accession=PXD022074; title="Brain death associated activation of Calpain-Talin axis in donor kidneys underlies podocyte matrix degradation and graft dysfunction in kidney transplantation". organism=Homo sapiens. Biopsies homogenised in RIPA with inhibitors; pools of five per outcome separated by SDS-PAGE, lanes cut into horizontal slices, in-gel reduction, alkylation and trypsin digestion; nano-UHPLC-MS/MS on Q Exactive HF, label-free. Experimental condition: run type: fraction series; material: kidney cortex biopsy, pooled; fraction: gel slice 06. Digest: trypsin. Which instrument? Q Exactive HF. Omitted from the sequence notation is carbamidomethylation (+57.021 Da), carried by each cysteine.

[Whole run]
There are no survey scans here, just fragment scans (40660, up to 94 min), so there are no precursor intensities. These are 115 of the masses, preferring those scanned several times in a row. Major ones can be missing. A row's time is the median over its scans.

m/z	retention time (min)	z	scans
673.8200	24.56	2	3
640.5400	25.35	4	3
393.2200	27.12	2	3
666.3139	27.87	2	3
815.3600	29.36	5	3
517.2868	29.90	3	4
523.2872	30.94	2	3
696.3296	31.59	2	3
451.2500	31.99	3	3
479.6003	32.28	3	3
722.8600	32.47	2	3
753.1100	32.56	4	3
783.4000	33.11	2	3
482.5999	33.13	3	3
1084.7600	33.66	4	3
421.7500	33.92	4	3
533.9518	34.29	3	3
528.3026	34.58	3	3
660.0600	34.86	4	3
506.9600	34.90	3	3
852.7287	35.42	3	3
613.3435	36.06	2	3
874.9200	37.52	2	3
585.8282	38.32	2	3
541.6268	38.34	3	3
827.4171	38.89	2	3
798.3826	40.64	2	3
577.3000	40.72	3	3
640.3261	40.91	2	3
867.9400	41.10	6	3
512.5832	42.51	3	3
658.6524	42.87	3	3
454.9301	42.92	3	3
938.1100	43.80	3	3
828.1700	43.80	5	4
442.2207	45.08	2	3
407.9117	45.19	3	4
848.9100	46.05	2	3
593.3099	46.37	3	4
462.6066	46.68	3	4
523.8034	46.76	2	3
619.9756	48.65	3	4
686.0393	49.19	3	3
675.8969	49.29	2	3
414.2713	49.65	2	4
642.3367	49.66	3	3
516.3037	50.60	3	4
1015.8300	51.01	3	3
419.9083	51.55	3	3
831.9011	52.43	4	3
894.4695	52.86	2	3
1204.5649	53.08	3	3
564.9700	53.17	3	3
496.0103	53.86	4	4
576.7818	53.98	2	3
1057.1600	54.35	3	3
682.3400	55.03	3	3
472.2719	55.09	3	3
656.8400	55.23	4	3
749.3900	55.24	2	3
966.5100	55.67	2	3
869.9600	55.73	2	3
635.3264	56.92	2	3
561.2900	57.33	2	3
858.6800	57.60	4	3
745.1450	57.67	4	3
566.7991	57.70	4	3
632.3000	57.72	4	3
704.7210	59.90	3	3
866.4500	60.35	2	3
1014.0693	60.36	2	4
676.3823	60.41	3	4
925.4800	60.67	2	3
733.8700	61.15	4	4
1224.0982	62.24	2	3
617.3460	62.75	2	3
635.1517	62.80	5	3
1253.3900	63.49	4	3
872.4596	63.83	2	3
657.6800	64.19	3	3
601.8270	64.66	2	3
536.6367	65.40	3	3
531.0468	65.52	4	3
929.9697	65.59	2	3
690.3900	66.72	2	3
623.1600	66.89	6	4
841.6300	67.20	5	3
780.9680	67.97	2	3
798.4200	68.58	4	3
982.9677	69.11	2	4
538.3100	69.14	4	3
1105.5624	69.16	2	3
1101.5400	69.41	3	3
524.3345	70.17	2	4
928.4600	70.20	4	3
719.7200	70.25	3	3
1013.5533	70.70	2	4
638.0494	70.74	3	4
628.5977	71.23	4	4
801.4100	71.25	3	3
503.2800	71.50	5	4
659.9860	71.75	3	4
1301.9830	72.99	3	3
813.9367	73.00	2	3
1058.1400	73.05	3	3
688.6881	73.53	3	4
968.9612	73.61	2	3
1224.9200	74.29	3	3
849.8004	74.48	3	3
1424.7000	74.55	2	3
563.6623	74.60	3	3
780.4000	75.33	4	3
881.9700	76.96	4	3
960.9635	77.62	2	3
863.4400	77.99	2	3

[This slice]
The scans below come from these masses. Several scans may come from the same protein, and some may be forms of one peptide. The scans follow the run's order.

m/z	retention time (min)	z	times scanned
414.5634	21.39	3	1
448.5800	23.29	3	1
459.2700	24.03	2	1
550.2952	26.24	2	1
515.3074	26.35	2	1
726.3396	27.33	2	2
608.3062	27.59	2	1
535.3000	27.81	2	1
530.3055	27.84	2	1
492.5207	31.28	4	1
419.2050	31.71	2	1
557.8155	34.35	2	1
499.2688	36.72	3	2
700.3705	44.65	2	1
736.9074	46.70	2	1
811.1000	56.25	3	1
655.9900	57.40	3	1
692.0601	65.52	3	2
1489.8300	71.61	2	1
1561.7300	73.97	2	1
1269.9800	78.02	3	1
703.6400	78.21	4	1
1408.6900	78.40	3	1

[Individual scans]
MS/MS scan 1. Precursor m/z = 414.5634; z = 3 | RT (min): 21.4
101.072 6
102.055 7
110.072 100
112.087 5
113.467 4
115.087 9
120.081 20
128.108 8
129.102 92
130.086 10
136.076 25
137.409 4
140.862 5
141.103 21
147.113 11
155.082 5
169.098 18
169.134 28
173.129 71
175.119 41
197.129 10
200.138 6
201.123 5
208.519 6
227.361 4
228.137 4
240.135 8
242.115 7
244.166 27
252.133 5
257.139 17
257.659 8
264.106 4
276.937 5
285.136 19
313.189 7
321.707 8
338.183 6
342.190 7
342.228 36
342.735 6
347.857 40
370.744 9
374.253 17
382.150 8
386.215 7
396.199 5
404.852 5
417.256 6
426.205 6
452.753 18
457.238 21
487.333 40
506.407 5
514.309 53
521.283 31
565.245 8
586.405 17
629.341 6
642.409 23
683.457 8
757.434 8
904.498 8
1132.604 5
Annotation:
ion	m/z
y1	147.113
y3	417.256
y4	514.309
y4^2	257.659
y5	642.409
y5^2	321.707
y6	757.434
y7	904.498
y7^2	452.753
y8^2	521.283
y8^3	347.857
b2	201.123
b3	338.183
y1-H2O	129.102
y1-NH3	130.086
y5-NH3^2	313.189
a2	173.129
imm H	110.072
imm R-NH3	112.087
imm F	120.081
Suggested sequence: TVHFDKPNRK - 0.99

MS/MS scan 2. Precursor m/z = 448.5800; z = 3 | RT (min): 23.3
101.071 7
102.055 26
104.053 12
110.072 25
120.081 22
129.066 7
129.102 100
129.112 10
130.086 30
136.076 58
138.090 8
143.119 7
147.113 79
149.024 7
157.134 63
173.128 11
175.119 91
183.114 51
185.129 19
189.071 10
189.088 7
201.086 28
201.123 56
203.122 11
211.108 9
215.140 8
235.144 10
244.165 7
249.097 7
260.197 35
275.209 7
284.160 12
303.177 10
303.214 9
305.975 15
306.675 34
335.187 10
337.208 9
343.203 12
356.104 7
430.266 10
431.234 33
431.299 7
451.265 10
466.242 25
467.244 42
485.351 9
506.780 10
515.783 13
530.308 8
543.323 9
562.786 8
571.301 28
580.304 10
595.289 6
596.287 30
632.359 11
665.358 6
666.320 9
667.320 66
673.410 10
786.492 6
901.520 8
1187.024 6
Annotation:
ion	m/z
y1	175.119
y2	303.214
y5	673.410
y5^2	337.208
y6	786.492
y7	901.520
y7^2	451.265
y8^2	515.783
y9^2	580.304
b2	185.129
y8-H2O^2	506.780
y9-H2O^2	571.301
a2	157.134
imm Q	101.071
imm E	102.055
imm R	129.112
Suggested sequence: ALEEDLNQKKR - 0.99

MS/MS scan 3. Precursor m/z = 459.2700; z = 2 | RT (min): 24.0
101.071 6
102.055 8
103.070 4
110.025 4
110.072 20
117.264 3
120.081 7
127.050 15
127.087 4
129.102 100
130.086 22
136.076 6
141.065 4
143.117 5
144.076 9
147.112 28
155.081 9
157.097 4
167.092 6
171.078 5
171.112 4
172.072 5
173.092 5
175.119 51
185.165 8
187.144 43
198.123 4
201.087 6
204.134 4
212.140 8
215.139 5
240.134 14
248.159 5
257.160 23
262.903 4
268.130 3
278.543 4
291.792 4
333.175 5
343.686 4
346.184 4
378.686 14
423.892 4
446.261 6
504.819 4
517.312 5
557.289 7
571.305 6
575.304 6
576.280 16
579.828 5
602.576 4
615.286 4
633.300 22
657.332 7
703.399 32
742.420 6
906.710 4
Annotation:
ion	m/z
y1	147.112
y3	333.175
y4	446.261
y5	575.304
y6	703.399
b2	215.139
y1-H2O	129.102
y1-NH3	130.086
y5-H2O	557.289
y6-NH3^2	343.686
a2	187.144
imm E	102.055
Suggested sequence: TLKELGEK - 0.99

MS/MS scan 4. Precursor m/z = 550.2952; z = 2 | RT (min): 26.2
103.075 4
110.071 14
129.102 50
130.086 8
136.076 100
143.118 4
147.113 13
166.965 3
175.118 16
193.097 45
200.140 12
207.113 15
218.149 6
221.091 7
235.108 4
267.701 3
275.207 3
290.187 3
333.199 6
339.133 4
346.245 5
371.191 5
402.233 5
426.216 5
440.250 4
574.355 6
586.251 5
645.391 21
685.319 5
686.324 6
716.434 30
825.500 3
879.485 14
Annotation:
ion	m/z
y1	147.113
y2	275.207
y3	346.245
y5	574.355
y6	645.391
y7	716.434
y8	879.485
y8^2	440.250
b2	221.091
y1-H2O	129.102
y1-NH3	130.086
a2	193.097
int(AK)	200.140
int(YA-CO)	207.113
int(YA)	235.108
int(AAVE)	371.191
imm Y	136.076
Suggested sequence: GYYAAVEAKK - 0.99

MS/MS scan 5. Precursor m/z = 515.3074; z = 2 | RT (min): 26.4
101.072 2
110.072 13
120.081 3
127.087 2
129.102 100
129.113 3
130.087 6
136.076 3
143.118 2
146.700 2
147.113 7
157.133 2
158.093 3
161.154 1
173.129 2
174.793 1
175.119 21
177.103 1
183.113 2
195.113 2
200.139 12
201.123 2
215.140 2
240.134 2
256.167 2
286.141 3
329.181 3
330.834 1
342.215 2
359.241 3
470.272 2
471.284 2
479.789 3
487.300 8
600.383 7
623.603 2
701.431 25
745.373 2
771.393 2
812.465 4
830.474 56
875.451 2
Annotation:
ion	m/z
y1	175.119
y3	359.241
y4	487.300
y5	600.383
y6	701.431
y7	830.474
y8^2	479.789
b2	200.139
b3	329.181
y1-NH3	158.093
y3-NH3	342.215
y4-NH3	470.272
y7-H2O	812.465
b2-NH3	183.113
int(TI)	215.140
imm Q	101.072
imm R	129.113
Suggested sequence: AKETIQALR - 0.99

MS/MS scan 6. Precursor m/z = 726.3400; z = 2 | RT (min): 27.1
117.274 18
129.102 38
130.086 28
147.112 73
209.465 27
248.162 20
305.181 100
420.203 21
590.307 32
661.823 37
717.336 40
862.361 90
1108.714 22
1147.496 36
Annotation:
ion	m/z
y1	147.112
y2	248.162
y3	305.181
y4	420.203
y6	590.307
y12^2	661.823
b7	862.361
b10	1147.496
y1-H2O	129.102
y1-NH3	130.086
precursor-H2O^2	717.336
Suggested sequence: EFRGQEN(+0.98)GLDGTK - 0.99

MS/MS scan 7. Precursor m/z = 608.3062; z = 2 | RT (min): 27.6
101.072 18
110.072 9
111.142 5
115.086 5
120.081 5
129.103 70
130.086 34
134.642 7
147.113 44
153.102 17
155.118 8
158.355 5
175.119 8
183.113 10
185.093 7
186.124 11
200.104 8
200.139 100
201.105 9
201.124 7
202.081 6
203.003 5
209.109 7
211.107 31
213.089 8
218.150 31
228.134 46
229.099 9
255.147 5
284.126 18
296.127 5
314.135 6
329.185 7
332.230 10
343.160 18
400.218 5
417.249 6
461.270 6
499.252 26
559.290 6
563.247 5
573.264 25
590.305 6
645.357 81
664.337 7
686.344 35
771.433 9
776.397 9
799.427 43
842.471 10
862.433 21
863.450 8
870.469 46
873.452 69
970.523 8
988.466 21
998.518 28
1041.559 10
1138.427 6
Annotation:
ion	m/z
y1	147.113
y3	332.230
y4	461.270
y6	645.357
y7	776.397
y8	873.452
y9	988.466
b2	228.134
b3	343.160
y1-H2O	129.103
y1-NH3	130.086
b2-NH3	211.107
a2	200.139
int(PS)	185.093
int(GK)	186.124
int(PM-CO)	201.105
int(DP)	213.089
int(PM)	229.099
int(PSE-H2O)	296.127
int(PSE)	314.135
int(PSEGK)	499.252
Suggested sequence: NLDPMPSEGKK - 0.99

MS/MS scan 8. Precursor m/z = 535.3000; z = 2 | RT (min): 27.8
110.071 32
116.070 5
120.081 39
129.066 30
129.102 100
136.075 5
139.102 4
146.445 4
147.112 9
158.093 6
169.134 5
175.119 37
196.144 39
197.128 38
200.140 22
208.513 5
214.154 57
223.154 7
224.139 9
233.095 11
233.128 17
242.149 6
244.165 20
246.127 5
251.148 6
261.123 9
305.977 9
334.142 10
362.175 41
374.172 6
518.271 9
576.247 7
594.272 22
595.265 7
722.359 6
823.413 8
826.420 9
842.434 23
Annotation: none made
Suggested sequence: no confident match

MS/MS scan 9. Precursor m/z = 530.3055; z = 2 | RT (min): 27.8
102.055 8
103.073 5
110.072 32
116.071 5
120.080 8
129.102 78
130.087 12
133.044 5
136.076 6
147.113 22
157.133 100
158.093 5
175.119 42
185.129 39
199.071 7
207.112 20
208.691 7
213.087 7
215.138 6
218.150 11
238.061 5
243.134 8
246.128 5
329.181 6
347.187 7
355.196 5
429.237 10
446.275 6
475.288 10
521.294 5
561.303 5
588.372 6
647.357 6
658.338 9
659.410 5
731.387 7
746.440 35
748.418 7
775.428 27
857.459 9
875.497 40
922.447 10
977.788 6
Annotation:
ion	m/z
y1	147.113
y2	218.150
y4	475.288
y5	588.372
y6	659.410
y7	746.440
b2	185.129
y1-H2O	129.102
y1-NH3	130.087
y3-H2O	329.181
y8-H2O^2	429.237
a2	157.133
int(LE-CO)	215.138
int(LE)	243.134
imm E	102.055
Suggested sequence: ALESALKEAK - 0.99

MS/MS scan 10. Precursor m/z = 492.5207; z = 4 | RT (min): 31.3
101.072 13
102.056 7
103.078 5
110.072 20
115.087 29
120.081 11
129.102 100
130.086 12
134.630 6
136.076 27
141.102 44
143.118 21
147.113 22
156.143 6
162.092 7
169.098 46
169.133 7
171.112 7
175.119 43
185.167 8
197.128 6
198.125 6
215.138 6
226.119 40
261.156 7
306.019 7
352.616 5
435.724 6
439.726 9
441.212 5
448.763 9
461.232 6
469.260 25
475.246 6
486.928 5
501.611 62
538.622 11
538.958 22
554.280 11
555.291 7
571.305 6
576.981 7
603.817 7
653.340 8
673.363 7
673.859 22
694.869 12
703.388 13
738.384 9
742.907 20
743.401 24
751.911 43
Annotation:
ion	m/z
y1	175.119
y7^2	448.763
y12^2	703.388
y12^3	469.260
y13^2	751.911
y13^3	501.611
b2	169.098
y12-NH3^2	694.869
y13-H2O^2	742.907
y13-NH3^2	743.401
a2	141.102
imm Q	101.072
Suggested sequence: APAPQPPSLPDRSPRPQR - 0.70

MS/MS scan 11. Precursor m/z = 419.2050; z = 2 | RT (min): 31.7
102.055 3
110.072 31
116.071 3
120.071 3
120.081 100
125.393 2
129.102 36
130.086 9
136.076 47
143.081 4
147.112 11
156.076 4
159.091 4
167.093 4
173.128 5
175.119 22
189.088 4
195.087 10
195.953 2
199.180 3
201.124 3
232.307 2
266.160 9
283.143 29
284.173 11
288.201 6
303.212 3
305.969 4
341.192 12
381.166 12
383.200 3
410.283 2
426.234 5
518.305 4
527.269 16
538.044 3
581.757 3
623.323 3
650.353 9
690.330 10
Annotation: none made
Suggested sequence: none found

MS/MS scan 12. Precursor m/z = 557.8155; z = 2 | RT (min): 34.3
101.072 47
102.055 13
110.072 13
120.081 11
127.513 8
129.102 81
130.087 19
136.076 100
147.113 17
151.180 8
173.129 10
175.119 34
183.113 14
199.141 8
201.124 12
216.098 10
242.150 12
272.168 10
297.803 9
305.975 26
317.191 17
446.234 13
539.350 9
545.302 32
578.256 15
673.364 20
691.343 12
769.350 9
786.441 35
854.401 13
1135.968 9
Annotation:
ion	m/z
y1	175.119
y3	317.191
y4	446.234
y5	545.302
y6	673.364
y7	786.441
b2	201.124
b2-H2O	183.113
a2	173.129
imm Q	101.072
imm E	102.055
Suggested sequence: LSQLQVEAAR - 0.99

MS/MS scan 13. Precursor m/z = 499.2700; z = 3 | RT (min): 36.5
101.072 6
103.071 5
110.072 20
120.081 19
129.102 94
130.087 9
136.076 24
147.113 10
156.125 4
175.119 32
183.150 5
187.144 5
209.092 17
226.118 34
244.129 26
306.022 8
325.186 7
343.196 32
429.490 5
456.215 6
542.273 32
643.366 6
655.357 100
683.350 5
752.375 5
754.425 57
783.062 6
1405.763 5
Annotation: none made
Suggested sequence: unassigned

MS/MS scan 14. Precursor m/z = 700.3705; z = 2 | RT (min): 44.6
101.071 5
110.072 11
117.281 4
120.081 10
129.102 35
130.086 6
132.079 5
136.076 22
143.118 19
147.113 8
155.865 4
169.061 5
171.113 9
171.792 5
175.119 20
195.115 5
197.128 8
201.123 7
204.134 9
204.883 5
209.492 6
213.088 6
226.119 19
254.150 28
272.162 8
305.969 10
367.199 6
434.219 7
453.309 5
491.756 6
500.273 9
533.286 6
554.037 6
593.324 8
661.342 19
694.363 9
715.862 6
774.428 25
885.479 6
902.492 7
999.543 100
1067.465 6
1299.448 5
Annotation:
ion	m/z
y1	175.119
y3	434.219
y4	533.286
y5	661.342
y6	774.428
y7	902.492
y8	999.543
y8^2	500.273
b2	171.113
b3	272.162
y8-NH3^2	491.756
b3-H2O	254.150
a2	143.118
int(PQ)	226.119
imm Q	101.071
Suggested sequence: GLTEPQIQVVCR - 0.99

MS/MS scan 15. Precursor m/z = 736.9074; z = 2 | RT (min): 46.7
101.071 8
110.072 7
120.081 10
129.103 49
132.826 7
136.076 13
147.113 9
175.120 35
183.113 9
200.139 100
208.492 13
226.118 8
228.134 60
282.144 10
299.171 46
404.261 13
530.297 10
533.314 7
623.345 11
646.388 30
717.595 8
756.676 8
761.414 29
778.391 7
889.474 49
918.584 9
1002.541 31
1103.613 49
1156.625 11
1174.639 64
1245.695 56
Annotation:
ion	m/z
y1	175.120
y3	404.261
y4	533.314
y5	646.388
y6	761.414
y7	889.474
y8	1002.541
y9	1103.613
y10	1174.639
y11	1245.695
y11^2	623.345
b2	228.134
b3	299.171
y10-H2O	1156.625
b3-NH3	282.144
a2	200.139
imm Q	101.071
Suggested sequence: NLAATLQDIETKR - 0.99

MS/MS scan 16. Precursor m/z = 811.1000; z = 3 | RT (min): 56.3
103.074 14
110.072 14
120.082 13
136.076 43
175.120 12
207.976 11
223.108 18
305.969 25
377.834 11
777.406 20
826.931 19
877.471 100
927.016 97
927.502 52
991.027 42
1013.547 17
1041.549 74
Annotation:
ion	m/z
y1	175.120
y9	1041.549
y15^2	777.406
y16^2	826.931
y17^2	877.471
y18^2	927.016
y19^2	991.027
a2	223.108
imm F	120.082
imm Y	136.076
Suggested sequence: YSVTQVTVEAVAAAGSPPRFPQR - 0.90

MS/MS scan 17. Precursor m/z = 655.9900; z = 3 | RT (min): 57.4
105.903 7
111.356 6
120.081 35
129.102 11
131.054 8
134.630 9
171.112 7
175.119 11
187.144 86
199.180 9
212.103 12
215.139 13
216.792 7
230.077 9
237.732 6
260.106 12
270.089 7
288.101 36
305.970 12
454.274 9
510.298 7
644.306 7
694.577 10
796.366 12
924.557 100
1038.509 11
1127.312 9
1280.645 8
Annotation: none made
Suggested sequence: no peptide assigned

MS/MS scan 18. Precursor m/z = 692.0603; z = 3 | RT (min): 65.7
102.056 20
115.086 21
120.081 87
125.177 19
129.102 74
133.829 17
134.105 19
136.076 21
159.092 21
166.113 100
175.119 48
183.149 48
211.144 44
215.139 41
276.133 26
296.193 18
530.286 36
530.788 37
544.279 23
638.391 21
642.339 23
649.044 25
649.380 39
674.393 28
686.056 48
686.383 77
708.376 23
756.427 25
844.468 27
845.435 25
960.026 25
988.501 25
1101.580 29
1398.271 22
Annotation:
ion	m/z
y1	175.119
y6	686.383
y10	988.501
y11	1101.580
b2	276.133
Suggested sequence: KM(+15.99)LAAVSRVLSGASQKPASR picked at isotope +1 - 0.85; alternatively ELLFREEALLSVLTERR - 0.10
More than one sequence is compatible with the scan.

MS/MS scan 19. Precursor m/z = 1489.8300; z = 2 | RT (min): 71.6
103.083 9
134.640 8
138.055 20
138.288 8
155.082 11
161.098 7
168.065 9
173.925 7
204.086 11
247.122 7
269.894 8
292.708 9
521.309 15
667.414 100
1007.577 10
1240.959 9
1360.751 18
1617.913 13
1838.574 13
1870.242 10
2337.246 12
Annotation:
ion	m/z
y7	667.414
y11	1007.577
y15	1360.751
b2	155.082
int(PGPGLV)	521.309
Suggested sequence: GPPPSGIATLVSGIAGGAIPGQAPGSVPGPGLVK picked at isotope +2 - 0.60

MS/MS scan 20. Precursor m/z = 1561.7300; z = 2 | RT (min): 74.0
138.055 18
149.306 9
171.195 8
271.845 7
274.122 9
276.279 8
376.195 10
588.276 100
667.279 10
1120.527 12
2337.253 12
Annotation:
ion	m/z
y3	376.195
y5	588.276
y10	1120.527
b2	274.122
b5-H2O	667.279
Suggested sequence: LCYFTLPFGESQVAICDGNFTIPDNSR picked at isotope +1 - 0.55

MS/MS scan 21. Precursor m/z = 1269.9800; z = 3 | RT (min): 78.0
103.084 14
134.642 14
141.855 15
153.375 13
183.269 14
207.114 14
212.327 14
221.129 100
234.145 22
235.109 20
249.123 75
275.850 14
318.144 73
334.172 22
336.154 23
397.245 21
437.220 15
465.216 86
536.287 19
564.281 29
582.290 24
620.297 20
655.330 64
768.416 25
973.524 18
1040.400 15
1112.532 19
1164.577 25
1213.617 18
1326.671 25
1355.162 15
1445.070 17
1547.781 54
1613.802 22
Annotation:
ion	m/z
y2	234.145
y12	1213.617
y13	1326.671
y29^2	1547.781
b2	249.123
b3	336.154
b5	582.290
b30^2	1613.802
y13-NH3^2	655.330
b3-H2O	318.144
b4-H2O	465.216
b5-H2O	564.281
a2	221.129
int(FS-CO)	207.114
int(FS)	235.109
int(PSLV)	397.245
Suggested sequence: TFSFVMPSLVEEIPLDKDDLGFITSSQSAAYAISK picked at isotope +1 - 0.60

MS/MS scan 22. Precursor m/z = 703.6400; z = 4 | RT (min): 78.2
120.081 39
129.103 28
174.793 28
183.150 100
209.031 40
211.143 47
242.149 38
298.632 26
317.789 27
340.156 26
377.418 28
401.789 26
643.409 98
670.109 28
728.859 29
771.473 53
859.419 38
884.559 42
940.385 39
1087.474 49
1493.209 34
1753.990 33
Annotation:
ion	m/z
y7	643.409
y8	771.473
y9	884.559
b3	340.156
b8	940.385
b9	1087.474
b12^2	728.859
y1-H2O	129.103
int(IP-CO)	183.150
int(IP)	211.143
int(QI)	242.149
imm F	120.081
Suggested sequence: TTHQDEEVFKQIFIPILQGLALAAK picked at isotope +1 - 0.85

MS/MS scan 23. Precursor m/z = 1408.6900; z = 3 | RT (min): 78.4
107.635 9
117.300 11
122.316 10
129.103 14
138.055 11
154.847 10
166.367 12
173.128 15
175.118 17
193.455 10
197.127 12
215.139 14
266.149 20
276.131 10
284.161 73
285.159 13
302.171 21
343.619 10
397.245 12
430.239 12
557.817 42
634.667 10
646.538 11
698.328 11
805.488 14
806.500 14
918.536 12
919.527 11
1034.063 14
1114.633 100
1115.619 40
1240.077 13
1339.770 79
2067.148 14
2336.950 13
Annotation:
ion	m/z
y1	175.118
y6	805.488
y9	1114.633
y9^2	557.817
y11	1339.770
y16^2	918.536
b2	215.139
b3	302.171
b2-H2O	197.127
b3-H2O	284.161
b4-H2O	397.245
Suggested sequence: LTSITFSDENDDQDFELWDDVGLNIPKPPDLLQLYR picked at isotope +2 - 0.40; alternatively LTSITFSDEN(+0.98)DDQDFELWDDVGLNIPKPPDLLQLYR picked at isotope +1 - 0.10; alternatively LTSITFSDENDDQDFELWDDVGLN(+0.98)IPKPPDLLQLYR picked at isotope +1 - 0.05
Either deamidation, or the instrument picked a heavier isotope.

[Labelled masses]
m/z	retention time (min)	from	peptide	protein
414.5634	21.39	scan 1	TVHFDKPNRK	RELCH
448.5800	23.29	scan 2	ALEEDLNQKKR	STK10
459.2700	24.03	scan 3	TLKELGEK	RBM27
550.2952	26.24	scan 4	GYYAAVEAKK	SKIC2
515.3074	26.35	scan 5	AKETIQALR	RELCH
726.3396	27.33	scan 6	EFRGQEN(+0.98)GLDGTK	UBAP2L
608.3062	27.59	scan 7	NLDPMPSEGKK	SLC37A4
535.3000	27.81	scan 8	unassigned	-
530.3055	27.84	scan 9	ALESALKEAK	KIF5B (or a close relative)
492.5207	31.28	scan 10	APAPQPPSLPDRSPRPQR (uncertain)	SYNPO (or a close relative), if the peptide is right
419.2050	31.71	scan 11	unassigned	-
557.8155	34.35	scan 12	LSQLQVEAAR	RBM27
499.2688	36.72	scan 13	unassigned	-
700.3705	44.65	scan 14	GLTEPQIQVVCR	STK10
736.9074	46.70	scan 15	NLAATLQDIETKR	PHLDB1
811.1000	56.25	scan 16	YSVTQVTVEAVAAAGSPPRFPQR	CDHR5
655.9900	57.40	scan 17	unassigned	-
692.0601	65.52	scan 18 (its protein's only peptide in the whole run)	KM(+15.99)LAAVSRVLSGASQKPASR picked at isotope +1	PDHA1 (rests on one peptide)
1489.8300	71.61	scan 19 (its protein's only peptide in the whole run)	GPPPSGIATLVSGIAGGAIPGQAPGSVPGPGLVK picked at isotope +2 (uncertain)	DCTN1, if the peptide is right (rests on one peptide)
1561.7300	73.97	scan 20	LCYFTLPFGESQVAICDGNFTIPDNSR picked at isotope +1 (uncertain)	AAK1, if the peptide is right
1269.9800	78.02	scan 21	TFSFVMPSLVEEIPLDKDDLGFITSSQSAAYAISK picked at isotope +1 (uncertain)	SLC37A4, if the peptide is right
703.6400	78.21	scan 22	TTHQDEEVFKQIFIPILQGLALAAK picked at isotope +1	UBE4B
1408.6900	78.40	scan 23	LTSITFSDENDDQDFELWDDVGLNIPKPPDLLQLYR picked at isotope +2 (only a guess)	RELCH, if the peptide is right

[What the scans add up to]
- Scans 1 and 5: 2 peptides of RAB11-binding protein RELCH (RELCH, Q9P260). These scans cover residues 214-222 and 475-484 of its 1216 residues. Scan 23 may belong here too.
- Scans 2 and 14: 2 peptides of Serine/threonine-protein kinase 10 (STK10, O94804). These scans cover residues 128-139 and 923-933 of its 968 residues.
- Scans 3 and 12: 2 peptides of RNA-binding protein 27 (RBM27, Q9P2N5). These scans cover residues 865-872 and 926-935 of its 1060 residues.